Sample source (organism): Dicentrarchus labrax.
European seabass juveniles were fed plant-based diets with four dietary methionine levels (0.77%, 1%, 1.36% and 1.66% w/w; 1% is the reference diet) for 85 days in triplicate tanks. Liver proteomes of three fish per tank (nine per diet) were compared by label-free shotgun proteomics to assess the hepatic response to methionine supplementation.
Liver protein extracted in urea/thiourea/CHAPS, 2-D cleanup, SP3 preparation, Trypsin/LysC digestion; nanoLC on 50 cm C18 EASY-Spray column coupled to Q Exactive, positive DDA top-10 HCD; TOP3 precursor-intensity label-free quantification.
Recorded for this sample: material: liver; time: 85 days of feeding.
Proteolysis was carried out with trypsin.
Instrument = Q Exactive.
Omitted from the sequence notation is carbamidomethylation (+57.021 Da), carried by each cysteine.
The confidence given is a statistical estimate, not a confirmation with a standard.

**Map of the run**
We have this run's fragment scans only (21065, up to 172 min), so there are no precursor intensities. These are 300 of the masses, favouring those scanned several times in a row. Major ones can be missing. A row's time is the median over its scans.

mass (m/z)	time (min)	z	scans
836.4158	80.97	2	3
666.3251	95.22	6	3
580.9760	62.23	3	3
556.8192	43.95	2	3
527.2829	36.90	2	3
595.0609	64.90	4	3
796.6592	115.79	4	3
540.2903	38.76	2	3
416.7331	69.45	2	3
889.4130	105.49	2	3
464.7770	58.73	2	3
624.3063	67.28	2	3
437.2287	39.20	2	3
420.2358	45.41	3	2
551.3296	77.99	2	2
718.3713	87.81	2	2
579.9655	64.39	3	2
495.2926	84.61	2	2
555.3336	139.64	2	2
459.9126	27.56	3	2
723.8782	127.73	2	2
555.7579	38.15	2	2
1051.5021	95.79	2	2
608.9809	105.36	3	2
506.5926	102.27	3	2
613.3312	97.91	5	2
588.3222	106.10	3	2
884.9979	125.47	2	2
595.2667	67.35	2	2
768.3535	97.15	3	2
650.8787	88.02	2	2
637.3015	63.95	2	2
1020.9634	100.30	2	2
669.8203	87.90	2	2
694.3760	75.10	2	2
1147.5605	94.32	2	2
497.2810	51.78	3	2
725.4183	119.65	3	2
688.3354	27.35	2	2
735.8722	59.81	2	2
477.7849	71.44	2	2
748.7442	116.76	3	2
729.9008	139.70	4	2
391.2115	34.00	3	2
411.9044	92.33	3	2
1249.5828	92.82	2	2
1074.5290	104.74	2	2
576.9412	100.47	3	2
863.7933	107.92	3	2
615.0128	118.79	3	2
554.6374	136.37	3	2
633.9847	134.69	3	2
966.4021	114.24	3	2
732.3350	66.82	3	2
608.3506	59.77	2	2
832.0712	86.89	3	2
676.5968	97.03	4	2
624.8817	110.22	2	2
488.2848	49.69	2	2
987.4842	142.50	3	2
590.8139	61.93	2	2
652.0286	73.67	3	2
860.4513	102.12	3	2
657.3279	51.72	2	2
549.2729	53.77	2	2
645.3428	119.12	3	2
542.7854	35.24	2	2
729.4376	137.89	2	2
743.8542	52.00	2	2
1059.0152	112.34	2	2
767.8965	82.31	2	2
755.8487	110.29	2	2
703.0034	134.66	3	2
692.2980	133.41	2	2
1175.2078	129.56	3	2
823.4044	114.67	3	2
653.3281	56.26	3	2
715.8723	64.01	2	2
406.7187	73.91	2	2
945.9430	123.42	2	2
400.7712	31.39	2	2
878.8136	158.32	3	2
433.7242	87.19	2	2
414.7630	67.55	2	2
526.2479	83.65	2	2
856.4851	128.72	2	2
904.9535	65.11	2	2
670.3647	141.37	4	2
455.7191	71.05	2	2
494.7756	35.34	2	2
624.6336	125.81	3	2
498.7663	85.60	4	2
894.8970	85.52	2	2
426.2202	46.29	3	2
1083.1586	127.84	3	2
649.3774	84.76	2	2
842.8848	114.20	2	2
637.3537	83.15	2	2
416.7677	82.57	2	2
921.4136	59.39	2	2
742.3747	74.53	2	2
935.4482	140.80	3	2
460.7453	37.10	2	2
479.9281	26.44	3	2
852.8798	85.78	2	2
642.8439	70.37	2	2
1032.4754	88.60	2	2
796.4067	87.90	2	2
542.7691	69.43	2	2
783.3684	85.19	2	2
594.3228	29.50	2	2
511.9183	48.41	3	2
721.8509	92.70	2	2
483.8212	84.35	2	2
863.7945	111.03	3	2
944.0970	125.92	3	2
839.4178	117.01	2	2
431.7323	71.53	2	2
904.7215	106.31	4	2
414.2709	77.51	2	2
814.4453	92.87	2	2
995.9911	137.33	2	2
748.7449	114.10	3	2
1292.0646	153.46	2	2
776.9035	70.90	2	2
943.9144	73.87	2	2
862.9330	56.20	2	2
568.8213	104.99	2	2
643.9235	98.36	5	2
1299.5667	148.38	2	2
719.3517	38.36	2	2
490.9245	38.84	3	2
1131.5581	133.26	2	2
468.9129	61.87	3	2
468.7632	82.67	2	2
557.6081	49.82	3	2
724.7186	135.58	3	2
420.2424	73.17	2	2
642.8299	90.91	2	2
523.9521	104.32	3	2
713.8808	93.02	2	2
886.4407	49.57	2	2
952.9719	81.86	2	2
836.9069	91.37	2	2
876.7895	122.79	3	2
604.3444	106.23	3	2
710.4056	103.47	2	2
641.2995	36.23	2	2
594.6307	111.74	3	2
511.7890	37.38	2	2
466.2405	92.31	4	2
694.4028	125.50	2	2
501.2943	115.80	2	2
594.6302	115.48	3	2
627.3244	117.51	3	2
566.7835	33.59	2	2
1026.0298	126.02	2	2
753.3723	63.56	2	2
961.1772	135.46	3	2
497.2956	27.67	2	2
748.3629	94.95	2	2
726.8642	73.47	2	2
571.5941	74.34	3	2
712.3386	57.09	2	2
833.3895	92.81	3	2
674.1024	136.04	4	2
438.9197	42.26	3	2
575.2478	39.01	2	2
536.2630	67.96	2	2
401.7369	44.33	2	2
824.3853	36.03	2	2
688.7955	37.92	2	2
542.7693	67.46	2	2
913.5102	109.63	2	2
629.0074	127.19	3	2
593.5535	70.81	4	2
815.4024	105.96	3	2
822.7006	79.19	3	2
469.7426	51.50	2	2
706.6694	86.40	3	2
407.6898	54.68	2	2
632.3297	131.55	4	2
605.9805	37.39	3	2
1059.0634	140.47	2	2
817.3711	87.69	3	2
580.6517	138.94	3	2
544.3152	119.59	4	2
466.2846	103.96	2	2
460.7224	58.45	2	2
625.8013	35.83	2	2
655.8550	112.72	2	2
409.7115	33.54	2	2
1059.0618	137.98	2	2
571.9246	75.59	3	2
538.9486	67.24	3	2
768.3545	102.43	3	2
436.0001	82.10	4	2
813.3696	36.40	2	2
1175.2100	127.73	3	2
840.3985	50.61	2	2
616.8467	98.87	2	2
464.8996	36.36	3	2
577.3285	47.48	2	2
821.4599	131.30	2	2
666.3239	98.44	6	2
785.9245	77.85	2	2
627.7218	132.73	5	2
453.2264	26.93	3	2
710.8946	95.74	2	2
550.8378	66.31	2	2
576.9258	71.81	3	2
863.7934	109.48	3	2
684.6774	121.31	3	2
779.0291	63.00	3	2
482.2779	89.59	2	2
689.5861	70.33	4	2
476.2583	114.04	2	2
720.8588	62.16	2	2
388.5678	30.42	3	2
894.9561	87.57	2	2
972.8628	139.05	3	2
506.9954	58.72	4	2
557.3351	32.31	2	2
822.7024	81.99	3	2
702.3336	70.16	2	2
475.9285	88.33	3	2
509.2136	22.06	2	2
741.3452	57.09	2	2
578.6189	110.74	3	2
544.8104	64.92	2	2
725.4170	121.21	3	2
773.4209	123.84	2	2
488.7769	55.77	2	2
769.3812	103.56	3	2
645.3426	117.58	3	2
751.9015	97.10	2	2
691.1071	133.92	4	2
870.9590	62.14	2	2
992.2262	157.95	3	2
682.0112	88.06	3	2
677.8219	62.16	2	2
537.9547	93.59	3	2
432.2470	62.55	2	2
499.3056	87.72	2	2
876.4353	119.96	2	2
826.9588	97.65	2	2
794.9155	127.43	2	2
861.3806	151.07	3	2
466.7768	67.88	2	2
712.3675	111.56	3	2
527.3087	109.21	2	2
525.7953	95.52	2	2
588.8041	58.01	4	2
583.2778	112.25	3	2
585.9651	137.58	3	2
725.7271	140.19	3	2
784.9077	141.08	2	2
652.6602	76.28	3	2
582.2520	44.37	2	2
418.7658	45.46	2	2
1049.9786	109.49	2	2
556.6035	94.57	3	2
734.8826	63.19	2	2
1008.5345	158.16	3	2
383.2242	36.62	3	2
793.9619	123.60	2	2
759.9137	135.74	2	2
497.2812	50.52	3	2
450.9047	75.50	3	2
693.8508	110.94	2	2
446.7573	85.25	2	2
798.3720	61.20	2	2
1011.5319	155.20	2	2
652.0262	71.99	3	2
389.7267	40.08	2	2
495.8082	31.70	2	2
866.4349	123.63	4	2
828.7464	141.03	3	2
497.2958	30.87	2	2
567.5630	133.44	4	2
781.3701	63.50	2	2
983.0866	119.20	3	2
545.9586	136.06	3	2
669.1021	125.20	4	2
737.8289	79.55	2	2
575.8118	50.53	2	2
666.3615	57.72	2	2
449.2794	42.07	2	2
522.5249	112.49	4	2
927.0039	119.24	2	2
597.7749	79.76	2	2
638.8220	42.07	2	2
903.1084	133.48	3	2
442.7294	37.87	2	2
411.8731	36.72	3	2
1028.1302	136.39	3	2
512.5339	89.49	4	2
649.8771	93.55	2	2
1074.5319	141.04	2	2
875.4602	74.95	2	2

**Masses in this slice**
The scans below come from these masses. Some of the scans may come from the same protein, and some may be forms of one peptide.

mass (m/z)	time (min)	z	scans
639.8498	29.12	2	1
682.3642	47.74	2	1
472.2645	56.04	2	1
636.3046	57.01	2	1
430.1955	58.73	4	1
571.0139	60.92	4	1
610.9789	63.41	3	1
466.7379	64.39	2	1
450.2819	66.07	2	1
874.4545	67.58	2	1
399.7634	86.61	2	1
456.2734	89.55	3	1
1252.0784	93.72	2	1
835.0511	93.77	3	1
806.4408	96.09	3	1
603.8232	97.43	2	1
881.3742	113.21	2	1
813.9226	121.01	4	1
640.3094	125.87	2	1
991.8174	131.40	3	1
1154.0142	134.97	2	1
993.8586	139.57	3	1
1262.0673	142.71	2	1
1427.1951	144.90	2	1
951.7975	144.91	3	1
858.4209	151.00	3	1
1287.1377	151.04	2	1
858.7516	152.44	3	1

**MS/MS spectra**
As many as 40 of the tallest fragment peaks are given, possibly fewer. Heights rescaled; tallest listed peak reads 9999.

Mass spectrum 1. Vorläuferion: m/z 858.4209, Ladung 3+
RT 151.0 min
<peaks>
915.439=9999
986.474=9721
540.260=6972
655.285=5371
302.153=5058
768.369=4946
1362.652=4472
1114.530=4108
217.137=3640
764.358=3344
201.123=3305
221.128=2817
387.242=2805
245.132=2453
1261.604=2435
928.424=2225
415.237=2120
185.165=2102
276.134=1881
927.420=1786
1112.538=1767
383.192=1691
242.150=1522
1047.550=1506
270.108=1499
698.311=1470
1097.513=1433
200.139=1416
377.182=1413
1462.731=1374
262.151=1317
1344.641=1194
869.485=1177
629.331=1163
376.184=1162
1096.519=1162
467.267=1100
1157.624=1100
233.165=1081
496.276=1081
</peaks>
Rank 1: IMGIVDPNGSGAVTFQAFIDFMSR (prob. 99%)
Explained peaks:
<peaks>
915.439=9999 [y7]
986.474=9721 [y8]
540.260=6972 [y4]
655.285=5371 [y5]
302.153=5058 [b3]
768.369=4946 [y6]
1362.652=4472 [y11]
1114.530=4108 [y9]
217.137=3640 [a2]
764.358=3344 [unassigned]
201.123=3305 [int(VT)]
221.128=2817 [unassigned]
387.242=2805 [a4]
245.132=2453 [b2]
1261.604=2435 [y10]
928.424=2225 [unassigned]
415.237=2120 [b4]
185.165=2102 [unassigned]
276.134=1881 [int(FQ)]
927.420=1786 [unassigned]
1112.538=1767 [b12]
383.192=1691 [unassigned]
242.150=1522 [unassigned]
1047.550=1506 [unassigned]
270.108=1499 [unassigned]
698.311=1470 [unassigned]
1097.513=1433 [y9-NH3]
200.139=1416 [unassigned]
377.182=1413 [int(TFQ)]
1462.731=1374 [unassigned]
262.151=1317 [y2]
1344.641=1194 [y11-H2O]
869.485=1177 [unassigned]
629.331=1163 [b6]
376.184=1162 [int(FID)]
1096.519=1162 [y9-H2O]
467.267=1100 [unassigned]
1157.624=1100 [unassigned]
233.165=1081 [unassigned]
496.276=1081 [unassigned]
</peaks>

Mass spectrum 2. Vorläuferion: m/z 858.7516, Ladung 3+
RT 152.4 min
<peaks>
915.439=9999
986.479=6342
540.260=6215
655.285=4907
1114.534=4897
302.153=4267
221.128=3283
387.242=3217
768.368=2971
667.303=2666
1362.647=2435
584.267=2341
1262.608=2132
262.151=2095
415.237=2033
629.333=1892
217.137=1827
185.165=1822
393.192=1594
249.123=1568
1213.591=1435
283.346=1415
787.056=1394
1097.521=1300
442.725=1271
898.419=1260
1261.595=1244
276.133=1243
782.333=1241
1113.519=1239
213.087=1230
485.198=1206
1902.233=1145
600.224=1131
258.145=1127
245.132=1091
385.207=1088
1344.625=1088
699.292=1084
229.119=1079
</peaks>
Relative to scan 1, the neutral mass is about 0.99 Da heavier. Recurring here: scan 1's y4, y5, y6, y7, y8, y9, y10 and y11. Moved by the same mass: scan 1's b12 to 1113.519.
Rank 1: IMGIVDPN[Deamidated]GSGAVTFQAFIDFMSR (prob. 90%)
Explained peaks:
<peaks>
915.439=9999 [y7]
986.479=6342 [y8]
540.260=6215 [y4]
655.285=4907 [y5]
1114.534=4897 [y9]
302.153=4267 [b3]
221.128=3283 [int(TF-CO)]
387.242=3217 [a4]
768.368=2971 [y6]
667.303=2666 [unassigned]
1362.647=2435 [y11]
584.267=2341 [unassigned]
1262.608=2132 [unassigned]
262.151=2095 [y2]
415.237=2033 [b4]
629.333=1892 [b6]
217.137=1827 [a2]
185.165=1822 [unassigned]
393.192=1594 [y3]
249.123=1568 [int(TF)]
1213.591=1435 [unassigned]
283.346=1415 [unassigned]
787.056=1394 [unassigned]
1097.521=1300 [y9-NH3]
442.725=1271 [unassigned]
898.419=1260 [unassigned]
1261.595=1244 [y10]
276.133=1243 [int(FQ)]
782.333=1241 [unassigned]
1113.519=1239 [b12]
213.087=1230 [int(DP)]
485.198=1206 [int(PN[Deamidated]GSGA)]
1902.233=1145 [unassigned]
600.224=1131 [unassigned]
258.145=1127 [unassigned]
245.132=1091 [b2]
385.207=1088 [int(GIVD)]
1344.625=1088 [y11-H2O]
699.292=1084 [unassigned]
229.119=1079 [int(ID)]
</peaks>

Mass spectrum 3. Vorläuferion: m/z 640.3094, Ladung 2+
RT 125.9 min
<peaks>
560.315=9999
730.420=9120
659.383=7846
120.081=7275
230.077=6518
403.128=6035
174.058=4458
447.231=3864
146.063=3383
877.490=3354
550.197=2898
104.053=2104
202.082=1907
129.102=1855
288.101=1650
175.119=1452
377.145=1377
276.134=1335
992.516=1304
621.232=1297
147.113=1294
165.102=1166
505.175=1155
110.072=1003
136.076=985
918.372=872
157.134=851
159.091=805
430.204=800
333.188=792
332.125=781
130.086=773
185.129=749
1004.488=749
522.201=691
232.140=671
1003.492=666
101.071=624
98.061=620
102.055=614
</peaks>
Rank 1: [Acetyl]-MNDFAVLNTGR (prob. 99%)
Explained peaks:
<peaks>
560.315=9999 [y5]
730.420=9120 [y7]
659.383=7846 [y6]
120.081=7275 [imm(F)]
230.077=6518 [int(ND)]
403.128=6035 [b3]
174.058=4458 [b1]
447.231=3864 [y4]
146.063=3383 [a1]
877.490=3354 [y8]
550.197=2898 [b4]
104.053=2104 [imm(M)]
202.082=1907 [int(ND-CO)]
129.102=1855 [unassigned]
288.101=1650 [b2]
175.119=1452 [y1]
377.145=1377 [int(NDF)]
276.134=1335 [unassigned]
992.516=1304 [y9]
621.232=1297 [b5]
147.113=1294 [unassigned]
165.102=1166 [unassigned]
505.175=1155 [unassigned]
110.072=1003 [unassigned]
136.076=985 [unassigned]
918.372=872 [unassigned]
157.134=851 [unassigned]
159.091=805 [unassigned]
430.204=800 [y4-NH3]
333.188=792 [y3]
332.125=781 [unassigned]
130.086=773 [unassigned]
185.129=749 [unassigned]
1004.488=749 [unassigned]
522.201=691 [a4]
232.140=671 [y2]
1003.492=666 [unassigned]
101.071=624 [unassigned]
98.061=620 [unassigned]
102.055=614 [unassigned]
</peaks>

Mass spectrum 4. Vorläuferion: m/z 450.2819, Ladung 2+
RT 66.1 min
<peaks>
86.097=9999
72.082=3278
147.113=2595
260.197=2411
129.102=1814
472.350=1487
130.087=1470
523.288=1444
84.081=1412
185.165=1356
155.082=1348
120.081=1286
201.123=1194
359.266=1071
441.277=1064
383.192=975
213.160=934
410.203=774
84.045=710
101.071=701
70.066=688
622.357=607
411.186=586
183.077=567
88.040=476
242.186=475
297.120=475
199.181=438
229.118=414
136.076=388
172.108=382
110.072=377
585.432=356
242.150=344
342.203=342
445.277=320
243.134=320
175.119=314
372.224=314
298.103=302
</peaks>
Rank 1: QADILVLK (prob. 90%) / VLEILQGK (prob. 5%)
Explained peaks, assuming the first:
<peaks>
86.097=9999 [imm(L/I)]
72.082=3278 [imm(V)]
147.113=2595 [y1]
260.197=2411 [y2]
129.102=1814 [y1-H2O]
472.350=1487 [y4]
130.087=1470 [y1-NH3]
523.288=1444 [b5-H2O]
84.081=1412 [imm(K-NH3)]
185.165=1356 [int(LV-CO)]
155.082=1348 [unassigned]
120.081=1286 [unassigned]
201.123=1194 [int(DI-CO)]
359.266=1071 [y3]
441.277=1064 [precursor-H2O++]
383.192=975 [unassigned]
213.160=934 [int(LV)]
410.203=774 [b4-H2O]
84.045=710 [imm(Q-NH3)]
101.071=701 [a1]
70.066=688 [unassigned]
622.357=607 [b6-H2O]
411.186=586 [b4-NH3]
183.077=567 [b2-NH3]
88.040=476 [imm(D)]
242.186=475 [y2-H2O]
297.120=475 [b3-H2O]
199.181=438 [unassigned]
229.118=414 [int(DI)]
136.076=388 [unassigned]
172.108=382 [a2]
110.072=377 [unassigned]
585.432=356 [y5]
242.150=344 [unassigned]
342.203=342 [int(DIL)]
445.277=320 [unassigned]
243.134=320 [unassigned]
175.119=314 [unassigned]
372.224=314 [unassigned]
298.103=302 [b3-NH3]
</peaks>

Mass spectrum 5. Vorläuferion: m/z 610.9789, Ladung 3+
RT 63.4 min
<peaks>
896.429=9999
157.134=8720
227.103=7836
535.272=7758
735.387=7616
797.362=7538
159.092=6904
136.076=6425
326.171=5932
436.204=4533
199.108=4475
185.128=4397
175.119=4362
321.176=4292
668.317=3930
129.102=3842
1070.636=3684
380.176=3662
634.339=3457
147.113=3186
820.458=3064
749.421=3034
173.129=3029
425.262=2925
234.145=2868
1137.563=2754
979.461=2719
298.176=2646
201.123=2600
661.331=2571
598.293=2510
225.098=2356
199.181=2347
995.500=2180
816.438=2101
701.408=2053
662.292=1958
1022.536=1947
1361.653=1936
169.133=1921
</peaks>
Rank 1: LAWVSHDSTVTVVDSSK (prob. 99%)
Explained peaks:
<peaks>
896.429=9999 [b8]
157.134=8720 [a2]
227.103=7836 [unassigned]
535.272=7758 [y5]
735.387=7616 [y7]
797.362=7538 [unassigned]
159.092=6904 [imm(W)]
136.076=6425 [unassigned]
326.171=5932 [unassigned]
436.204=4533 [y4]
199.108=4475 [unassigned]
185.128=4397 [b2]
175.119=4362 [unassigned]
321.176=4292 [y3]
668.317=3930 [unassigned]
129.102=3842 [y1-H2O]
1070.636=3684 [unassigned]
380.176=3662 [unassigned]
634.339=3457 [y6]
147.113=3186 [y1]
820.458=3064 [unassigned]
749.421=3034 [unassigned]
173.129=3029 [int(TV-CO)]
425.262=2925 [unassigned]
234.145=2868 [y2]
1137.563=2754 [y11]
979.461=2719 [b9-H2O]
298.176=2646 [unassigned]
201.123=2600 [int(TV)]
661.331=2571 [unassigned]
598.293=2510 [unassigned]
225.098=2356 [int(SH)]
199.181=2347 [unassigned]
995.500=2180 [unassigned]
816.438=2101 [y8-H2O]
701.408=2053 [unassigned]
662.292=1958 [unassigned]
1022.536=1947 [y10]
1361.653=1936 [y13]
169.133=1921 [unassigned]
</peaks>

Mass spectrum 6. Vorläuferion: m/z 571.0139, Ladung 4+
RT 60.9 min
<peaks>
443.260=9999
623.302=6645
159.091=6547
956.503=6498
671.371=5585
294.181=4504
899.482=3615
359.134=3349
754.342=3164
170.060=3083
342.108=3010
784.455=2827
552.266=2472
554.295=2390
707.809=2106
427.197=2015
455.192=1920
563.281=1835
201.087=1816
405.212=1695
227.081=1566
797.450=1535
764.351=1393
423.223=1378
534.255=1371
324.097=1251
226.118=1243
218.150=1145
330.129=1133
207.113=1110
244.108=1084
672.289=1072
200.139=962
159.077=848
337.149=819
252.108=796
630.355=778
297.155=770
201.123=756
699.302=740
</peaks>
Rank 1: ASFNHFDKDHSGALMAEEFK (prob. 90%)
Explained peaks:
<peaks>
443.260=9999 [unassigned]
623.302=6645 [y5]
159.091=6547 [unassigned]
956.503=6498 [unassigned]
671.371=5585 [unassigned]
294.181=4504 [y2]
899.482=3615 [unassigned]
359.134=3349 [unassigned]
754.342=3164 [y6]
170.060=3083 [unassigned]
342.108=3010 [unassigned]
784.455=2827 [unassigned]
552.266=2472 [y4]
554.295=2390 [unassigned]
707.809=2106 [b13++]
427.197=2015 [unassigned]
455.192=1920 [unassigned]
563.281=1835 [unassigned]
201.087=1816 [unassigned]
405.212=1695 [y3-H2O]
227.081=1566 [unassigned]
797.450=1535 [unassigned]
764.351=1393 [b14++]
423.223=1378 [y3]
534.255=1371 [y4-H2O]
324.097=1251 [unassigned]
226.118=1243 [unassigned]
218.150=1145 [unassigned]
330.129=1133 [int(AEE)]
207.113=1110 [unassigned]
244.108=1084 [unassigned]
672.289=1072 [b12++]
200.139=962 [unassigned]
159.077=848 [b2]
337.149=819 [unassigned]
252.108=796 [unassigned]
630.355=778 [unassigned]
297.155=770 [unassigned]
201.123=756 [unassigned]
699.302=740 [b13-NH3++]
</peaks>

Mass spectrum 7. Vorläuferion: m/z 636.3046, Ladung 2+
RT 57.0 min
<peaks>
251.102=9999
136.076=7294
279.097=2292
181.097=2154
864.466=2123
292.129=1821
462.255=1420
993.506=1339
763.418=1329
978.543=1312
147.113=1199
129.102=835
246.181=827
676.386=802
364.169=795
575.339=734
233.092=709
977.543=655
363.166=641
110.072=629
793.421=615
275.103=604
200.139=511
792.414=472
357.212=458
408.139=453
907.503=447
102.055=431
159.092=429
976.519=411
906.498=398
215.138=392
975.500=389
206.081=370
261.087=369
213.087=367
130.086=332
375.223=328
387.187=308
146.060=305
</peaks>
Rank 1: DYETSTLSEVK (prob. 99%)
Explained peaks:
<peaks>
251.102=9999 [a2]
136.076=7294 [imm(Y)]
279.097=2292 [b2]
181.097=2154 [unassigned]
864.466=2123 [y8]
292.129=1821 [unassigned]
462.255=1420 [y4]
993.506=1339 [y9]
763.418=1329 [y7]
978.543=1312 [unassigned]
147.113=1199 [y1]
129.102=835 [y1-H2O]
246.181=827 [y2]
676.386=802 [y6]
364.169=795 [unassigned]
575.339=734 [y5]
233.092=709 [unassigned]
977.543=655 [unassigned]
363.166=641 [unassigned]
110.072=629 [unassigned]
793.421=615 [unassigned]
275.103=604 [unassigned]
200.139=511 [unassigned]
792.414=472 [unassigned]
357.212=458 [y3-H2O]
408.139=453 [b3]
907.503=447 [unassigned]
102.055=431 [imm(E)]
159.092=429 [unassigned]
976.519=411 [unassigned]
906.498=398 [unassigned]
215.138=392 [int(TL)]
975.500=389 [y9-H2O]
206.081=370 [unassigned]
261.087=369 [b2-H2O]
213.087=367 [unassigned]
130.086=332 [y1-NH3]
375.223=328 [y3]
387.187=308 [unassigned]
146.060=305 [unassigned]
</peaks>

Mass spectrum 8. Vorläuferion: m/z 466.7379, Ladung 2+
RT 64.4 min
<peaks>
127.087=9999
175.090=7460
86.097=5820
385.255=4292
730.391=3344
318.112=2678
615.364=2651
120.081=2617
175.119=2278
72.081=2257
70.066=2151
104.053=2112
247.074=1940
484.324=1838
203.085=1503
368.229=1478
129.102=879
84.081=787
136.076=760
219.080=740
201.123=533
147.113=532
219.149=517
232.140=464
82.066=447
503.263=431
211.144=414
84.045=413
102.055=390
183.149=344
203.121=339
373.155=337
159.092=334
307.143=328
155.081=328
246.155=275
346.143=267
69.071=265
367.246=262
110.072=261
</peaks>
Rank 1: AMDMVPLR (prob. 99%)
Explained peaks:
<peaks>
127.087=9999 [unassigned]
175.090=7460 [a2]
86.097=5820 [imm(L/I)]
385.255=4292 [y3]
730.391=3344 [y6]
318.112=2678 [b3]
615.364=2651 [y5]
120.081=2617 [unassigned]
175.119=2278 [y1]
72.081=2257 [imm(V)]
70.066=2151 [imm(P)]
104.053=2112 [imm(M)]
247.074=1940 [int(MD)]
484.324=1838 [y4]
203.085=1503 [b2]
368.229=1478 [y3-NH3]
129.102=879 [unassigned]
84.081=787 [unassigned]
136.076=760 [unassigned]
219.080=740 [int(MD-CO)]
201.123=533 [unassigned]
147.113=532 [unassigned]
219.149=517 [unassigned]
232.140=464 [unassigned]
82.066=447 [unassigned]
503.263=431 [unassigned]
211.144=414 [int(PL)]
84.045=413 [unassigned]
102.055=390 [unassigned]
183.149=344 [int(PL-CO)]
203.121=339 [unassigned]
373.155=337 [unassigned]
159.092=334 [unassigned]
307.143=328 [unassigned]
155.081=328 [unassigned]
246.155=275 [unassigned]
346.143=267 [int(DMV)]
69.071=265 [unassigned]
367.246=262 [y3-H2O]
110.072=261 [unassigned]
</peaks>

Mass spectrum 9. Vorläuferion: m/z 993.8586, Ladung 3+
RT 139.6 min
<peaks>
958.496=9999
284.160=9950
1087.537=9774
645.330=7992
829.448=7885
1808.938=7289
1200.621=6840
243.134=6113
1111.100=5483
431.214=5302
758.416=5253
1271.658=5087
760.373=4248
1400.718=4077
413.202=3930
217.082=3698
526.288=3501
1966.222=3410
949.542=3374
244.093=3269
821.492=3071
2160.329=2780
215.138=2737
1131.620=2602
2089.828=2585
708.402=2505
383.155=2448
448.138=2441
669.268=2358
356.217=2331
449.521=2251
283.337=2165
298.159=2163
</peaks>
Rank 1: STIELDTPSVKPAQLQALEEAINENIR (prob. 90%)
Explained peaks:
<peaks>
958.496=9999 [y8]
284.160=9950 [b3-H2O]
1087.537=9774 [y9]
645.330=7992 [y5]
829.448=7885 [y7]
1808.938=7289 [y16]
1200.621=6840 [y10]
243.134=6113 [int(IE)]
1111.100=5483 [unassigned]
431.214=5302 [b4]
758.416=5253 [y6]
1271.658=5087 [y11]
760.373=4248 [b7]
1400.718=4077 [unassigned]
413.202=3930 [b4-H2O]
217.082=3698 [int(DT)]
526.288=3501 [b5-H2O]
1966.222=3410 [unassigned]
949.542=3374 [unassigned]
244.093=3269 [int(NE)]
821.492=3071 [unassigned]
2160.329=2780 [unassigned]
215.138=2737 [int(TI)]
1131.620=2602 [unassigned]
2089.828=2585 [unassigned]
708.402=2505 [unassigned]
383.155=2448 [unassigned]
448.138=2441 [unassigned]
669.268=2358 [unassigned]
356.217=2331 [int(IEL)]
449.521=2251 [unassigned]
283.337=2165 [unassigned]
298.159=2163 [unassigned]
</peaks>

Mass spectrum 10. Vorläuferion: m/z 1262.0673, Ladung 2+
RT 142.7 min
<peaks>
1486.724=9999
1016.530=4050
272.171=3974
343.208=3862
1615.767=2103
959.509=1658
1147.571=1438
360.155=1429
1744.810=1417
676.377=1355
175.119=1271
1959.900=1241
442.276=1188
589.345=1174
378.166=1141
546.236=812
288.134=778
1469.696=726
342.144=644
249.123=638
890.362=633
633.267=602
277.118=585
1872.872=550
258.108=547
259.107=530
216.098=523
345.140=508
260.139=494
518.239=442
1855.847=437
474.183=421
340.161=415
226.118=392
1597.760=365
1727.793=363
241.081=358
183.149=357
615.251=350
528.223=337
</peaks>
Rank 1: EFTWSQEEPQNMGPWSFVAPR (prob. 90%)
Explained peaks:
<peaks>
1486.724=9999 [y13]
1016.530=4050 [y9]
272.171=3974 [y2]
343.208=3862 [y3]
1615.767=2103 [y14]
959.509=1658 [y8]
1147.571=1438 [y10]
360.155=1429 [b3-H2O]
1744.810=1417 [y15]
676.377=1355 [y6]
175.119=1271 [y1]
1959.900=1241 [y17]
442.276=1188 [y4]
589.345=1174 [y5]
378.166=1141 [b3]
546.236=812 [b4-H2O]
288.134=778 [int(TW)]
1469.696=726 [y13-NH3]
342.144=644 [unassigned]
249.123=638 [a2]
890.362=633 [b7-H2O]
633.267=602 [b5-H2O]
277.118=585 [b2]
1872.872=550 [y16]
258.108=547 [int(QE)]
259.107=530 [b2-H2O]
216.098=523 [int(SQ)]
345.140=508 [int(SQE)]
260.139=494 [int(TW-CO)]
518.239=442 [int(PWSF)]
1855.847=437 [y16-NH3]
474.183=421 [int(SQEE)]
340.161=415 [int(PQN)]
226.118=392 [int(PQ)]
1597.760=365 [y14-H2O]
1727.793=363 [y15-NH3]
241.081=358 [unassigned]
183.149=357 [unassigned]
615.251=350 [unassigned]
528.223=337 [int(PQNMG)]
</peaks>

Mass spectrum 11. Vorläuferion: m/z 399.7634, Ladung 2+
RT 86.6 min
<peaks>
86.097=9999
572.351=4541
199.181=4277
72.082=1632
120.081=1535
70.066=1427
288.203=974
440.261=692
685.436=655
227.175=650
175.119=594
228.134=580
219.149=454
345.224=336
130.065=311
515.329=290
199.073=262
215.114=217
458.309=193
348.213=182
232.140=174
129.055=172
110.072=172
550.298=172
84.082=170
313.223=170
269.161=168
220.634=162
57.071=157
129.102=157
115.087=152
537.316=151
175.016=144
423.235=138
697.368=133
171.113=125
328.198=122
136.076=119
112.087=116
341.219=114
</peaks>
Rank 1: LLGGLLGR (prob. 98%)
Explained peaks:
<peaks>
86.097=9999 [imm(L/I)]
572.351=4541 [y6]
199.181=4277 [a2]
72.082=1632 [unassigned]
120.081=1535 [unassigned]
70.066=1427 [unassigned]
288.203=974 [unassigned]
440.261=692 [unassigned]
685.436=655 [y7]
227.175=650 [b2]
175.119=594 [y1]
228.134=580 [int(LGG)]
219.149=454 [unassigned]
345.224=336 [y3]
130.065=311 [unassigned]
515.329=290 [y5]
199.073=262 [unassigned]
215.114=217 [y2-NH3]
458.309=193 [y4]
348.213=182 [unassigned]
232.140=174 [y2]
129.055=172 [unassigned]
110.072=172 [unassigned]
550.298=172 [unassigned]
84.082=170 [unassigned]
313.223=170 [a4]
269.161=168 [unassigned]
220.634=162 [unassigned]
57.071=157 [unassigned]
129.102=157 [unassigned]
115.087=152 [unassigned]
537.316=151 [unassigned]
175.016=144 [unassigned]
423.235=138 [unassigned]
697.368=133 [unassigned]
171.113=125 [int(LG)]
328.198=122 [y3-NH3]
136.076=119 [unassigned]
112.087=116 [imm(R-NH3)]
341.219=114 [b4]
</peaks>

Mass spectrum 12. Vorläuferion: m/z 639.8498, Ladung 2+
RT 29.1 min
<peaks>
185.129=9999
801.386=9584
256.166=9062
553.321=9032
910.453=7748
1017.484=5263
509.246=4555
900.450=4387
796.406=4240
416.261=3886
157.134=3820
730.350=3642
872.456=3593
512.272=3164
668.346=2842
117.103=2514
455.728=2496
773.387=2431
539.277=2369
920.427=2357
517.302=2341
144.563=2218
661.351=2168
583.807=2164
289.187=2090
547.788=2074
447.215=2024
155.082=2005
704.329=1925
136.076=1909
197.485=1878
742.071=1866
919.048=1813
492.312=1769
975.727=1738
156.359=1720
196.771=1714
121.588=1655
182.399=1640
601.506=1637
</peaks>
Rank 1: IAALNQDHGLAR (prob. 99%)
Explained peaks:
<peaks>
185.129=9999 [b2]
801.386=9584 [unassigned]
256.166=9062 [b3]
553.321=9032 [y5]
910.453=7748 [y8]
1017.484=5263 [unassigned]
509.246=4555 [unassigned]
900.450=4387 [unassigned]
796.406=4240 [y7]
416.261=3886 [y4]
157.134=3820 [a2]
730.350=3642 [unassigned]
872.456=3593 [unassigned]
512.272=3164 [y9++]
668.346=2842 [y6]
117.103=2514 [unassigned]
455.728=2496 [y8++]
773.387=2431 [unassigned]
539.277=2369 [y10-NH3++]
920.427=2357 [unassigned]
517.302=2341 [unassigned]
144.563=2218 [unassigned]
661.351=2168 [unassigned]
583.807=2164 [unassigned]
289.187=2090 [unassigned]
547.788=2074 [y10++]
447.215=2024 [y8-NH3++]
155.082=2005 [unassigned]
704.329=1925 [unassigned]
136.076=1909 [unassigned]
197.485=1878 [unassigned]
742.071=1866 [unassigned]
919.048=1813 [unassigned]
492.312=1769 [unassigned]
975.727=1738 [unassigned]
156.359=1720 [unassigned]
196.771=1714 [unassigned]
121.588=1655 [unassigned]
182.399=1640 [unassigned]
601.506=1637 [unassigned]
</peaks>

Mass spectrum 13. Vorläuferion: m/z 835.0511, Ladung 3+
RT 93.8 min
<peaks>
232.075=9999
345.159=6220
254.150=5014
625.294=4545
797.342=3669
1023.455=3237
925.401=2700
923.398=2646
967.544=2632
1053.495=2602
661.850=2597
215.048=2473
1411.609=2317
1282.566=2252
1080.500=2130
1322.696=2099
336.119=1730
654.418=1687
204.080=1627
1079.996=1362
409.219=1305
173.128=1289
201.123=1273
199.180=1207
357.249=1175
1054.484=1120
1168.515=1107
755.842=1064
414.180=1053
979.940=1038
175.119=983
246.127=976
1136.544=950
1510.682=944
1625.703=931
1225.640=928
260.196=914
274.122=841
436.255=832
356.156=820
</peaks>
Rank 1: ACLISLGYDVENDKQGDSEFSR (prob. 99%)
Explained peaks:
<peaks>
232.075=9999 [b2]
345.159=6220 [b3]
254.150=5014 [unassigned]
625.294=4545 [y5]
797.342=3669 [y7]
1023.455=3237 [y18++]
925.401=2700 [y8]
923.398=2646 [y16++]
967.544=2632 [unassigned]
1053.495=2602 [y9]
661.850=2597 [unassigned]
215.048=2473 [unassigned]
1411.609=2317 [y12]
1282.566=2252 [y11]
1080.500=2130 [y19++ isotope]
1322.696=2099 [unassigned]
336.119=1730 [int(GYD)]
654.418=1687 [unassigned]
204.080=1627 [a2]
1079.996=1362 [y19++]
409.219=1305 [y3]
173.128=1289 [int(IS-CO)]
201.123=1273 [int(IS)]
199.180=1207 [unassigned]
357.249=1175 [unassigned]
1054.484=1120 [unassigned]
1168.515=1107 [y10]
755.842=1064 [y13++]
414.180=1053 [unassigned]
979.940=1038 [y17++]
175.119=983 [y1]
246.127=976 [int(CL-CO)]
1136.544=950 [y20++]
1510.682=944 [y13]
1625.703=931 [y14]
1225.640=928 [unassigned]
260.196=914 [unassigned]
274.122=841 [int(CL)]
436.255=832 [unassigned]
356.156=820 [unassigned]
</peaks>

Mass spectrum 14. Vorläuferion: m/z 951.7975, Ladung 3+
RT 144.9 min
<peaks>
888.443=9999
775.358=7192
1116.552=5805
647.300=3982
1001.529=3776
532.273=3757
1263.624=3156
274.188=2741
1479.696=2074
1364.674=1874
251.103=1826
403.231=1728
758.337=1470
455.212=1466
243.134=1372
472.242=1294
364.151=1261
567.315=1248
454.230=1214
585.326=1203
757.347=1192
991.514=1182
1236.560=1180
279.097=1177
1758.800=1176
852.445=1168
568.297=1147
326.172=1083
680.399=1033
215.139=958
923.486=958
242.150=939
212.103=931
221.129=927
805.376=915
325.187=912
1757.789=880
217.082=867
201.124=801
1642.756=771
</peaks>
Rank 1: QTLELLNGAGVDYDTFDILQDEEVR (prob. 99%)
Explained peaks:
<peaks>
888.443=9999 [y7]
775.358=7192 [y6]
1116.552=5805 [y9]
647.300=3982 [y5]
1001.529=3776 [y8]
532.273=3757 [y4]
1263.624=3156 [y10]
274.188=2741 [y2]
1479.696=2074 [y12]
1364.674=1874 [y11]
251.103=1826 [int(DY-CO)]
403.231=1728 [y3]
758.337=1470 [y6-NH3]
455.212=1466 [b4-NH3]
243.134=1372 [int(LE)]
472.242=1294 [b4]
364.151=1261 [int(DTF)]
567.315=1248 [b5-H2O]
454.230=1214 [b4-H2O]
585.326=1203 [b5]
757.347=1192 [y6-H2O]
991.514=1182 [unassigned]
1236.560=1180 [unassigned]
279.097=1177 [int(DY)]
1758.800=1176 [y14 isotope]
852.445=1168 [b8-NH3]
568.297=1147 [b5-NH3]
326.172=1083 [b3-NH3]
680.399=1033 [b6-H2O]
215.139=958 [int(TL)]
923.486=958 [b9-NH3]
242.150=939 [int(LQ)]
212.103=931 [b2-H2O]
221.129=927 [unassigned]
805.376=915 [unassigned]
325.187=912 [b3-H2O]
1757.789=880 [y14]
217.082=867 [int(DT)]
201.124=801 [unassigned]
1642.756=771 [y13]
</peaks>

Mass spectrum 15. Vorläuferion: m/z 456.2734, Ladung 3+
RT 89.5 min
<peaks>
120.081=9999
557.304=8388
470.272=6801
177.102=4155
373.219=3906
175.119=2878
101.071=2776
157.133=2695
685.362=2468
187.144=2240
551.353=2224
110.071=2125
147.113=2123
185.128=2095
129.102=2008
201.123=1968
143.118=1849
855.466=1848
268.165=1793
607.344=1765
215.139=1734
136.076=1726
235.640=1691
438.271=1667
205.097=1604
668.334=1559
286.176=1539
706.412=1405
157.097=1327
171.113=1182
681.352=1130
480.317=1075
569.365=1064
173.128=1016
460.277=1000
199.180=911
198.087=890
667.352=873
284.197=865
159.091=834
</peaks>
Rank 1: LATLLGLQSPPTR (prob. 99%)
Explained peaks:
<peaks>
120.081=9999 [unassigned]
557.304=8388 [y5]
470.272=6801 [y4]
177.102=4155 [unassigned]
373.219=3906 [y3]
175.119=2878 [y1]
101.071=2776 [imm(Q)]
157.133=2695 [a2]
685.362=2468 [y6]
187.144=2240 [int(TL-CO)]
551.353=2224 [b6-H2O]
110.071=2125 [unassigned]
147.113=2123 [unassigned]
185.128=2095 [b2]
129.102=2008 [unassigned]
201.123=1968 [unassigned]
143.118=1849 [int(LG-CO)]
855.466=1848 [y8]
268.165=1793 [b3-H2O]
607.344=1765 [unassigned]
215.139=1734 [int(TL)]
136.076=1726 [unassigned]
235.640=1691 [y4++]
438.271=1667 [unassigned]
205.097=1604 [unassigned]
668.334=1559 [y6-NH3]
286.176=1539 [b3]
706.412=1405 [unassigned]
157.097=1327 [unassigned]
171.113=1182 [int(LG)]
681.352=1130 [unassigned]
480.317=1075 [unassigned]
569.365=1064 [b6]
173.128=1016 [unassigned]
460.277=1000 [unassigned]
199.180=911 [unassigned]
198.087=890 [unassigned]
667.352=873 [y6-H2O]
284.197=865 [int(LLG)]
159.091=834 [unassigned]
</peaks>

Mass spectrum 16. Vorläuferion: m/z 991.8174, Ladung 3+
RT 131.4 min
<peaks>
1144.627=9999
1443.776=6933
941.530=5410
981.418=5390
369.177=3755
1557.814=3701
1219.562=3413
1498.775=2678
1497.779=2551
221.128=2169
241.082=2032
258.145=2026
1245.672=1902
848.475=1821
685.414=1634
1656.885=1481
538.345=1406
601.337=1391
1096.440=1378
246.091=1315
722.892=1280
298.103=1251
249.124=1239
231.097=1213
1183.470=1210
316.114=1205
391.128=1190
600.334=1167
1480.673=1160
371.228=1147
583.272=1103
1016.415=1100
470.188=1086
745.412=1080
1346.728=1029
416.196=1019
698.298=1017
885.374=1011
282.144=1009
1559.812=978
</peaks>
Rank 1: EEGVDGDTVNMAVVNPTTPAQYFHLLR (prob. 90%)
Explained peaks:
<peaks>
1144.627=9999 [y9]
1443.776=6933 [y12]
941.530=5410 [unassigned]
981.418=5390 [unassigned]
369.177=3755 [unassigned]
1557.814=3701 [y13]
1219.562=3413 [unassigned]
1498.775=2678 [unassigned]
1497.779=2551 [unassigned]
221.128=2169 [unassigned]
241.082=2032 [b2-H2O]
258.145=2026 [unassigned]
1245.672=1902 [y10]
848.475=1821 [y6]
685.414=1634 [y5]
1656.885=1481 [y14]
538.345=1406 [y4]
601.337=1391 [unassigned]
1096.440=1378 [unassigned]
246.091=1315 [int(NM)]
722.892=1280 [unassigned]
298.103=1251 [b3-H2O]
249.124=1239 [unassigned]
231.097=1213 [a2]
1183.470=1210 [unassigned]
316.114=1205 [b3]
391.128=1190 [unassigned]
600.334=1167 [unassigned]
1480.673=1160 [unassigned]
371.228=1147 [unassigned]
583.272=1103 [unassigned]
1016.415=1100 [b10]
470.188=1086 [unassigned]
745.412=1080 [unassigned]
1346.728=1029 [y11]
416.196=1019 [int(VNMA)]
698.298=1017 [unassigned]
885.374=1011 [unassigned]
282.144=1009 [unassigned]
1559.812=978 [unassigned]
</peaks>

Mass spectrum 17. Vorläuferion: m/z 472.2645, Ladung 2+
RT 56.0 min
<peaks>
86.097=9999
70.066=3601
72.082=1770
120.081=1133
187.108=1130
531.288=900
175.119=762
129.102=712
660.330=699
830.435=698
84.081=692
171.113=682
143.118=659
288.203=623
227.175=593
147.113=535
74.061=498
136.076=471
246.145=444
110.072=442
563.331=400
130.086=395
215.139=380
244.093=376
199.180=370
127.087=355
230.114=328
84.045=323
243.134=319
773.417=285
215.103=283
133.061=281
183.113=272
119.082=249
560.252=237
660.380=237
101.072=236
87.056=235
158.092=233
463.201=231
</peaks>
Rank 1: LGLENELR (prob. 99%)
Explained peaks:
<peaks>
86.097=9999 [imm(L/I)]
70.066=3601 [unassigned]
72.082=1770 [unassigned]
120.081=1133 [unassigned]
187.108=1130 [unassigned]
531.288=900 [y4]
175.119=762 [y1]
129.102=712 [unassigned]
660.330=699 [y5]
830.435=698 [y7]
84.081=692 [unassigned]
171.113=682 [b2]
143.118=659 [a2]
288.203=623 [y2]
227.175=593 [unassigned]
147.113=535 [unassigned]
74.061=498 [unassigned]
136.076=471 [unassigned]
246.145=444 [unassigned]
110.072=442 [unassigned]
563.331=400 [unassigned]
130.086=395 [unassigned]
215.139=380 [int(LE-CO)]
244.093=376 [int(EN)]
199.180=370 [unassigned]
127.087=355 [unassigned]
230.114=328 [unassigned]
84.045=323 [imm(E-H2O)]
243.134=319 [int(LE)]
773.417=285 [y6]
215.103=283 [unassigned]
133.061=281 [unassigned]
183.113=272 [unassigned]
119.082=249 [unassigned]
560.252=237 [unassigned]
660.380=237 [unassigned]
101.072=236 [unassigned]
87.056=235 [imm(N)]
158.092=233 [y1-NH3]
463.201=231 [unassigned]
</peaks>

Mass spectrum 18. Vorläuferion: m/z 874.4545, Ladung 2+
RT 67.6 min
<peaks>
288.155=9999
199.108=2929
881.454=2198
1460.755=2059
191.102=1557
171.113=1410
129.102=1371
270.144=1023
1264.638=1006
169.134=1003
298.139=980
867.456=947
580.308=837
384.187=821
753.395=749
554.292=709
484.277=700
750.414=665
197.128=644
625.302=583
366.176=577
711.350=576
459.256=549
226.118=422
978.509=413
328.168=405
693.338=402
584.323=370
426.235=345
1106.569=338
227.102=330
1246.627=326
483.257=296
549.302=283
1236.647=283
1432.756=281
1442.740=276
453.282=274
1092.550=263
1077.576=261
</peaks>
Rank 1: GAKPEAPVMPQGTPVPTA (prob. 99%)
Explained peaks:
<peaks>
288.155=9999 [y3]
199.108=2929 [int(TP)]
881.454=2198 [b9]
1460.755=2059 [b15]
191.102=1557 [y2]
171.113=1410 [int(TP-CO)]
129.102=1371 [unassigned]
270.144=1023 [y3-H2O]
1264.638=1006 [b13]
169.134=1003 [int(PV-CO)]
298.139=980 [int(PEA)]
867.456=947 [y9]
580.308=837 [int(PQGTPV)]
384.187=821 [int(PQGT)]
753.395=749 [unassigned]
554.292=709 [b6]
484.277=700 [y5]
750.414=665 [b8]
197.128=644 [int(PV)]
625.302=583 [int(PEAPVM)]
366.176=577 [unassigned]
711.350=576 [unassigned]
459.256=549 [unassigned]
226.118=422 [int(PQ)]
978.509=413 [b10]
328.168=405 [int(PVM)]
693.338=402 [unassigned]
584.323=370 [unassigned]
426.235=345 [int(AKPE)]
1106.569=338 [b11]
227.102=330 [int(PE)]
1246.627=326 [b13-H2O]
483.257=296 [b5]
549.302=283 [unassigned]
1236.647=283 [a13]
1432.756=281 [a15]
1442.740=276 [b15-H2O]
453.282=274 [unassigned]
1092.550=263 [unassigned]
1077.576=261 [unassigned]
</peaks>

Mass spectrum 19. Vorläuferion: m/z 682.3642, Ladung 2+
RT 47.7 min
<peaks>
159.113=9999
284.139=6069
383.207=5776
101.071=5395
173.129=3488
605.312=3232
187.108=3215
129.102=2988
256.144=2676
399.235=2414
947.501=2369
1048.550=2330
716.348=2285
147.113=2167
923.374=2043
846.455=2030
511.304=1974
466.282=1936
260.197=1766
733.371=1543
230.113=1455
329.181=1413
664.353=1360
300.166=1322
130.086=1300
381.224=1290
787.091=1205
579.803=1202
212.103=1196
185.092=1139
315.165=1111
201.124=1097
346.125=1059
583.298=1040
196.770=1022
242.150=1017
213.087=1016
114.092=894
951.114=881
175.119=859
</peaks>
Rank 1: unknown

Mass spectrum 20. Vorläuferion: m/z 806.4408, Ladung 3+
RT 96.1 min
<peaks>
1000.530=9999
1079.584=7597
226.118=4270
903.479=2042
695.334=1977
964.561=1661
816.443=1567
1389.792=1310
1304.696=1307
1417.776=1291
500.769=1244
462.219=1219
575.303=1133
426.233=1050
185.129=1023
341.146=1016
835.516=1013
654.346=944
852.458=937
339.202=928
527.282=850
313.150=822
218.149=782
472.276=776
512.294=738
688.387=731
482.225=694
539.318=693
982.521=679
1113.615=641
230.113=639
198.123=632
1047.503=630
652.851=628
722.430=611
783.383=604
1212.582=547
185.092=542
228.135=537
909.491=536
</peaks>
Rank 1: VQQRPLLEDPQLPSGALIDEAK (prob. 99%)
Explained peaks:
<peaks>
1000.530=9999 [y10]
1079.584=7597 [b9]
226.118=4270 [int(PQ)]
903.479=2042 [y9]
695.334=1977 [unassigned]
964.561=1661 [b8]
816.443=1567 [y8]
1389.792=1310 [a12]
1304.696=1307 [b11]
1417.776=1291 [b12]
500.769=1244 [y10++]
462.219=1219 [y4]
575.303=1133 [y5]
426.233=1050 [int(QLPS)]
185.129=1023 [int(AL)]
341.146=1016 [int(DPQ)]
835.516=1013 [b7]
654.346=944 [unassigned]
852.458=937 [unassigned]
339.202=928 [int(PQL)]
527.282=850 [unassigned]
313.150=822 [int(PSGA)]
218.149=782 [y2]
472.276=776 [unassigned]
512.294=738 [b4]
688.387=731 [y6]
482.225=694 [unassigned]
539.318=693 [int(PSGALI)]
982.521=679 [y10-H2O]
1113.615=641 [y11]
230.113=639 [unassigned]
198.123=632 [int(PQ-CO)]
1047.503=630 [unassigned]
652.851=628 [b11++]
722.430=611 [b6]
783.383=604 [y15-NH3++]
1212.582=547 [unassigned]
185.092=542 [int(PS)]
228.135=537 [b2]
909.491=536 [unassigned]
</peaks>

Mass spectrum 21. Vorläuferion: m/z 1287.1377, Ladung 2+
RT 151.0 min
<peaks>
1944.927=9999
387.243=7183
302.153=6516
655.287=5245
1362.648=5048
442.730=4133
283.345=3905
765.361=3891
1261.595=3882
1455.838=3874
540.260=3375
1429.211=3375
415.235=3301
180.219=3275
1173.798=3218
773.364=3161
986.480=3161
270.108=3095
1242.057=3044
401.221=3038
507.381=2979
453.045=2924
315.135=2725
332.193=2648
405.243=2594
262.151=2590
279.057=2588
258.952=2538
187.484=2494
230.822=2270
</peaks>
Same neutral mass as scan 1, in a different charge state and at about the same time. Shared peaks include that scan's b3, b4, y2, y4, y5, y8, y10 and y11.
Rank 1: IMGIVDPNGSGAVTFQAFIDFMSR (prob. 90%)
Explained peaks:
<peaks>
1944.927=9999 [y18]
387.243=7183 [a4]
302.153=6516 [b3]
655.287=5245 [y5]
1362.648=5048 [y11]
442.730=4133 [unassigned]
283.345=3905 [unassigned]
765.361=3891 [unassigned]
1261.595=3882 [y10]
1455.838=3874 [unassigned]
540.260=3375 [y4]
1429.211=3375 [unassigned]
415.235=3301 [b4]
180.219=3275 [unassigned]
1173.798=3218 [unassigned]
773.364=3161 [unassigned]
986.480=3161 [y8]
270.108=3095 [unassigned]
1242.057=3044 [unassigned]
401.221=3038 [int(MGIV)]
507.381=2979 [unassigned]
453.045=2924 [unassigned]
315.135=2725 [unassigned]
332.193=2648 [unassigned]
405.243=2594 [unassigned]
262.151=2590 [y2]
279.057=2588 [unassigned]
258.952=2538 [unassigned]
187.484=2494 [unassigned]
230.822=2270 [unassigned]
</peaks>

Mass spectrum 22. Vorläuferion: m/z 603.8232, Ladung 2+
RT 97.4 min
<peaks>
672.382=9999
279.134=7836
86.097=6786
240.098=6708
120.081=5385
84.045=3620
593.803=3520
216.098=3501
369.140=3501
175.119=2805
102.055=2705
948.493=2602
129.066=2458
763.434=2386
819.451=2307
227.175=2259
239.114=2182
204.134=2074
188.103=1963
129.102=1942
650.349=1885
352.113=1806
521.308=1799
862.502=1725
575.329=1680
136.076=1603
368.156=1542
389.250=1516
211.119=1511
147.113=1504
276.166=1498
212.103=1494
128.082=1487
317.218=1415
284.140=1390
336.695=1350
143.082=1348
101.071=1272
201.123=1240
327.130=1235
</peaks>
Rank 1: NTEVLEGFLGK (prob. 99%)
Explained peaks:
<peaks>
672.382=9999 [unassigned]
279.134=7836 [unassigned]
86.097=6786 [imm(L/I)]
240.098=6708 [unassigned]
120.081=5385 [imm(F)]
84.045=3620 [imm(E-H2O)]
593.803=3520 [unassigned]
216.098=3501 [b2]
369.140=3501 [unassigned]
175.119=2805 [unassigned]
102.055=2705 [imm(E)]
948.493=2602 [unassigned]
129.066=2458 [unassigned]
763.434=2386 [y7]
819.451=2307 [unassigned]
227.175=2259 [unassigned]
239.114=2182 [unassigned]
204.134=2074 [y2]
188.103=1963 [a2]
129.102=1942 [y1-H2O]
650.349=1885 [y6]
352.113=1806 [unassigned]
521.308=1799 [y5]
862.502=1725 [y8]
575.329=1680 [unassigned]
136.076=1603 [unassigned]
368.156=1542 [unassigned]
389.250=1516 [unassigned]
211.119=1511 [unassigned]
147.113=1504 [y1]
276.166=1498 [unassigned]
212.103=1494 [unassigned]
128.082=1487 [unassigned]
317.218=1415 [y3]
284.140=1390 [unassigned]
336.695=1350 [unassigned]
143.082=1348 [unassigned]
101.071=1272 [unassigned]
201.123=1240 [unassigned]
327.130=1235 [b3-H2O]
</peaks>
Probable co-eluting peptide: QQEFPWLTR, charge 2, m/z 602.81; its peaks: y1 175.119, y2 276.166, y3 389.250, y4 575.329, y5 672.382, y6 819.451, y7 948.493

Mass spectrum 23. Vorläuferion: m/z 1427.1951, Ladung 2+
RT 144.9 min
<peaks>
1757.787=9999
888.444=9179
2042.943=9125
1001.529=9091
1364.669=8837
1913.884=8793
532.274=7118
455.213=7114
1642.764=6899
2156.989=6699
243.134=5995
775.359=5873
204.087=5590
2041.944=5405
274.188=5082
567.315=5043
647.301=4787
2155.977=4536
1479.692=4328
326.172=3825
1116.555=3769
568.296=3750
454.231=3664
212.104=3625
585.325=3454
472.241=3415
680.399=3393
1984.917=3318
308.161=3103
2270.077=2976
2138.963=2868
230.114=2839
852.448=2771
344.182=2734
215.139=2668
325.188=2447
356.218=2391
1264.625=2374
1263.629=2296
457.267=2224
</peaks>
The same neutral mass as scan 14, at another charge and at about the same time. Shared peaks include scan 14's y7, y8, y9, y10, y11, y12, y13 and y14.
Rank 1: QTLELLNGAGVDYDTFDILQDEEVR (prob. 99%)
Explained peaks:
<peaks>
1757.787=9999 [y14]
888.444=9179 [y7]
2042.943=9125 [y18 isotope]
1001.529=9091 [y8]
1364.669=8837 [y11]
1913.884=8793 [y16]
532.274=7118 [y4]
455.213=7114 [b4-NH3]
1642.764=6899 [y13]
2156.989=6699 [y19 isotope]
243.134=5995 [int(LE)]
775.359=5873 [y6]
204.087=5590 [unassigned]
2041.944=5405 [y18]
274.188=5082 [y2]
567.315=5043 [b5-H2O]
647.301=4787 [y5]
2155.977=4536 [y19]
1479.692=4328 [y12]
326.172=3825 [b3-NH3]
1116.555=3769 [y9]
568.296=3750 [b5-NH3]
454.231=3664 [b4-H2O]
212.104=3625 [b2-H2O]
585.325=3454 [b5]
472.241=3415 [b4]
680.399=3393 [b6-H2O]
1984.917=3318 [y17]
308.161=3103 [unassigned]
2270.077=2976 [unassigned]
2138.963=2868 [y19-NH3]
230.114=2839 [b2]
852.448=2771 [b8-NH3]
344.182=2734 [int(TLE)]
215.139=2668 [int(TL)]
325.188=2447 [b3-H2O]
356.218=2391 [int(LEL)]
1264.625=2374 [y10 isotope]
1263.629=2296 [y10]
457.267=2224 [int(TLEL)]
</peaks>

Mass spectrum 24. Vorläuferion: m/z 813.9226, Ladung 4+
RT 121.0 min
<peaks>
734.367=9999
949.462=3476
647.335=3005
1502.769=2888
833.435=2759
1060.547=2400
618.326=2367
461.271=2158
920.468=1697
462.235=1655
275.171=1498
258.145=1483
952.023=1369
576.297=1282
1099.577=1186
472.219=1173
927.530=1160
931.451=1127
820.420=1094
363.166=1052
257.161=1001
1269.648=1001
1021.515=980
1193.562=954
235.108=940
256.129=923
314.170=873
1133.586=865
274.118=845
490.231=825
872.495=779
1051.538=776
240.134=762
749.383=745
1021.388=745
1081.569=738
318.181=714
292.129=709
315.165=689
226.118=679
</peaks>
Rank 1: FSGAVSSLAELAPGTSFKPVLGDTSVSADSVQK (prob. 99%)
Explained peaks:
<peaks>
734.367=9999 [y7]
949.462=3476 [b10]
647.335=3005 [y6]
1502.769=2888 [y15]
833.435=2759 [y8]
1060.547=2400 [y21++]
618.326=2367 [int(PGTSFK)]
461.271=2158 [y4]
920.468=1697 [y9]
462.235=1655 [b5]
275.171=1498 [y2]
258.145=1483 [y2-NH3]
952.023=1369 [unassigned]
576.297=1282 [y5]
1099.577=1186 [unassigned]
472.219=1173 [unassigned]
927.530=1160 [unassigned]
931.451=1127 [b10-H2O]
820.420=1094 [b9]
363.166=1052 [b4]
257.161=1001 [y2-H2O]
1269.648=1001 [b14-H2O]
1021.515=980 [y10]
1193.562=954 [y12]
235.108=940 [b2]
256.129=923 [int(PGT)]
314.170=873 [int(LAE)]
1133.586=865 [b12]
274.118=845 [b3-H2O]
490.231=825 [int(PGTSF)]
872.495=779 [unassigned]
1051.538=776 [y21-H2O++]
240.134=762 [unassigned]
749.383=745 [b8]
1021.388=745 [unassigned]
1081.569=738 [unassigned]
318.181=714 [unassigned]
292.129=709 [b3]
315.165=689 [y6-H2O++]
226.118=679 [int(APG)]
</peaks>

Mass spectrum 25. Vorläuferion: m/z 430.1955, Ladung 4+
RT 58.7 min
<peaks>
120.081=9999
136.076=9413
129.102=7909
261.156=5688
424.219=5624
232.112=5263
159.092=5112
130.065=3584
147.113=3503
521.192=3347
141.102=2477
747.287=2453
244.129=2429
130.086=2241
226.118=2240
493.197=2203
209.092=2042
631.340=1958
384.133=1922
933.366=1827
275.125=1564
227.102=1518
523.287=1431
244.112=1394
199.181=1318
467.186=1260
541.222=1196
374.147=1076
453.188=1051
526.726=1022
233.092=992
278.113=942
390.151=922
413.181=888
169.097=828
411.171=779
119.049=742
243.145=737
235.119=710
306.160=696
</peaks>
Rank 1: not identified

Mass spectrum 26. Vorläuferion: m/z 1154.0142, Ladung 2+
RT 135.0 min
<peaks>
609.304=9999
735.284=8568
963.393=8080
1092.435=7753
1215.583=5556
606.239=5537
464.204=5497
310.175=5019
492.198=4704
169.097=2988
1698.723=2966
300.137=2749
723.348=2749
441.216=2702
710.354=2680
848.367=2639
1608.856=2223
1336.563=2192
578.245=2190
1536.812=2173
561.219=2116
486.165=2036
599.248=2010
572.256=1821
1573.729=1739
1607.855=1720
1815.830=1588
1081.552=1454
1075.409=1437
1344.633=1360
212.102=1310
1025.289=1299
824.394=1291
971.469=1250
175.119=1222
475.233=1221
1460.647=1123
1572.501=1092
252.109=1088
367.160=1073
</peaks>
Rank 1: [Gln->pyro-Glu]-QWGHNELDEPFFTNPAMYK (prob. 99%)
Explained peaks:
<peaks>
609.304=9999 [y5]
735.284=8568 [b6]
963.393=8080 [b8]
1092.435=7753 [b9]
1215.583=5556 [y10]
606.239=5537 [b5]
464.204=5497 [a4]
310.175=5019 [y2]
492.198=4704 [b4]
169.097=2988 [int(PA)]
1698.723=2966 [b14]
300.137=2749 [int(PAM)]
723.348=2749 [y6]
441.216=2702 [y3]
710.354=2680 [unassigned]
848.367=2639 [b7]
1608.856=2223 [unassigned]
1336.563=2192 [b11]
578.245=2190 [a5]
1536.812=2173 [unassigned]
561.219=2116 [unassigned]
486.165=2036 [unassigned]
599.248=2010 [unassigned]
572.256=1821 [unassigned]
1573.729=1739 [unassigned]
1607.855=1720 [unassigned]
1815.830=1588 [y15]
1081.552=1454 [unassigned]
1075.409=1437 [b9-NH3]
1344.633=1360 [y11]
212.102=1310 [int(NP)]
1025.289=1299 [unassigned]
824.394=1291 [y7]
971.469=1250 [y8]
175.119=1222 [unassigned]
475.233=1221 [unassigned]
1460.647=1123 [unassigned]
1572.501=1092 [unassigned]
252.109=1088 [int(HN)]
367.160=1073 [unassigned]
</peaks>

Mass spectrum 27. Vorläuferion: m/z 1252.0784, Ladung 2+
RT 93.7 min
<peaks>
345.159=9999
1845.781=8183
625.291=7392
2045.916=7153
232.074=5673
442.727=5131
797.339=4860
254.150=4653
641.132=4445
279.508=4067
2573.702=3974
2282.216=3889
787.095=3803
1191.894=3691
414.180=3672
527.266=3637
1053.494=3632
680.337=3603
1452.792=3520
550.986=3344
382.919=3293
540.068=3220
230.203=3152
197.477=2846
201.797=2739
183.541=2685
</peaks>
The same neutral mass as scan 13, in a different charge state and at about the same time. Recurring here: scan 13's b2, b3, y5, y7 and y9.
Rank 1: ACLISLGYDVENDKQGDSEFSR (prob. 90%)
Explained peaks:
<peaks>
345.159=9999 [b3]
1845.781=8183 [y16]
625.291=7392 [y5]
2045.916=7153 [y18]
232.074=5673 [b2]
442.727=5131 [unassigned]
797.339=4860 [y7]
254.150=4653 [unassigned]
641.132=4445 [unassigned]
279.508=4067 [unassigned]
2573.702=3974 [unassigned]
2282.216=3889 [unassigned]
787.095=3803 [unassigned]
1191.894=3691 [unassigned]
414.180=3672 [unassigned]
527.266=3637 [b5-H2O]
1053.494=3632 [y9]
680.337=3603 [unassigned]
1452.792=3520 [unassigned]
550.986=3344 [unassigned]
382.919=3293 [unassigned]
540.068=3220 [unassigned]
230.203=3152 [unassigned]
197.477=2846 [unassigned]
201.797=2739 [unassigned]
183.541=2685 [unassigned]
</peaks>

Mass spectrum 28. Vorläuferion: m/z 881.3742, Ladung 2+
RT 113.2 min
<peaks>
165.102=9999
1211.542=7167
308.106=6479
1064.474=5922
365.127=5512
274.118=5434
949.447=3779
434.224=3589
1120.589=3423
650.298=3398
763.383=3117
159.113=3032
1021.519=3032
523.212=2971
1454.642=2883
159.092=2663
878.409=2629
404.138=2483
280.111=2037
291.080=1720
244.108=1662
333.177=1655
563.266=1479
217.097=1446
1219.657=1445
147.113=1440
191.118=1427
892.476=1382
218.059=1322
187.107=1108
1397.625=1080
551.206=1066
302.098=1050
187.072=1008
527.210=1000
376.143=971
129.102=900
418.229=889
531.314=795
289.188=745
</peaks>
Rank 1: unknown

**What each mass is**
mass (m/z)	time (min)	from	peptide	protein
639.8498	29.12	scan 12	IAALNQDHGLAR	2-oxoadipate dehydrogenase complex component E1 (A0A8C4IHJ2)
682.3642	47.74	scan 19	unknown	-
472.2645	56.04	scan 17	LGLENELR	rufy1
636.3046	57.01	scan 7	DYETSTLSEVK	actn4
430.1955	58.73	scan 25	unknown	-
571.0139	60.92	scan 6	ASFNHFDKDHSGALMAEEFK	actn4
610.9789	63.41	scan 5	LAWVSHDSTVTVVDSSK	Actin-related protein 2/3 complex subunit (A0A8C4H854)
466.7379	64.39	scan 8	AMDMVPLR	actn4
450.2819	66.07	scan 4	QADILVLK	cdk5rap3
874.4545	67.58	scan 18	GAKPEAPVMPQGTPVPTA	rps3
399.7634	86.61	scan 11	LLGGLLGR	a variant or close relative of NACHT, LRR and PYD domains-containing protein 12 (A0A8C4HEG7)
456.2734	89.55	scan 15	LATLLGLQSPPTR	EIF3A
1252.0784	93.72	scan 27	ACLISLGYDVENDKQGDSEFSR	actn4
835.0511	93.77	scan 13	ACLISLGYDVENDKQGDSEFSR	actn4
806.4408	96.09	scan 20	VQQRPLLEDPQLPSGALIDEAK	Nuclear factor 7, brain (A0A8C4NR55)
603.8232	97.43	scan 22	NTEVLEGFLGK	a variant or close relative of NACHT, LRR and PYD domains-containing protein 12 (A0A8C4HEG7)
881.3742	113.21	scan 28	unknown	-
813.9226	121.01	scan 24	FSGAVSSLAELAPGTSFKPVLGDTSVSADSVQK	2-oxoadipate dehydrogenase complex component E1 (A0A8C4IHJ2)
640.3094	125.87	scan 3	[Acetyl]-MNDFAVLNTGR	akr1a1b
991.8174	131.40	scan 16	EEGVDGDTVNMAVVNPTTPAQYFHLLR	2-oxoadipate dehydrogenase complex component E1 (A0A8C4IHJ2)
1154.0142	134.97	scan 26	[Gln->pyro-Glu]-QWGHNELDEPFFTNPAMYK	2-oxoadipate dehydrogenase complex component E1 (A0A8C4IHJ2)
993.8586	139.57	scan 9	STIELDTPSVKPAQLQALEEAINENIR	AARSD1
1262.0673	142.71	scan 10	EFTWSQEEPQNMGPWSFVAPR	2-oxoadipate dehydrogenase complex component E1 (A0A8C4IHJ2)
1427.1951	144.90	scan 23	QTLELLNGAGVDYDTFDILQDEEVR	Glutaredoxin domain-containing protein (A0A8C4EST9)
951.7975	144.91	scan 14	QTLELLNGAGVDYDTFDILQDEEVR	Glutaredoxin domain-containing protein (A0A8C4EST9)
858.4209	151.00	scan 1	IMGIVDPNGSGAVTFQAFIDFMSR	actn4
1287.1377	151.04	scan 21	IMGIVDPNGSGAVTFQAFIDFMSR	actn4
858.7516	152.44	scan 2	IMGIVDPN[Deamidated]GSGAVTFQAFIDFMSR	actn4

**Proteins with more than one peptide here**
- Scans 1, 2, 6, 7, 8, 13, 21 and 27: 5 peptides of Actinin alpha 4 (actn4, A0A8C4H9R5). These scans cover residues 428-438, 614-621 and 760-825 of its 899 residues.
- Scans 10, 12, 16, 24 and 26: 5 peptides of 2-oxoadipate dehydrogenase complex component E1 (A0A8C4IHJ2). These scans cover residues 54-65, 439-457, 731-757, 779-811 and 864-884 of its 925 residues.
- Scans 11 and 22: 2 peptides of NACHT, LRR and PYD domains-containing protein 12 (A0A8C4HEG7) or of its close relatives.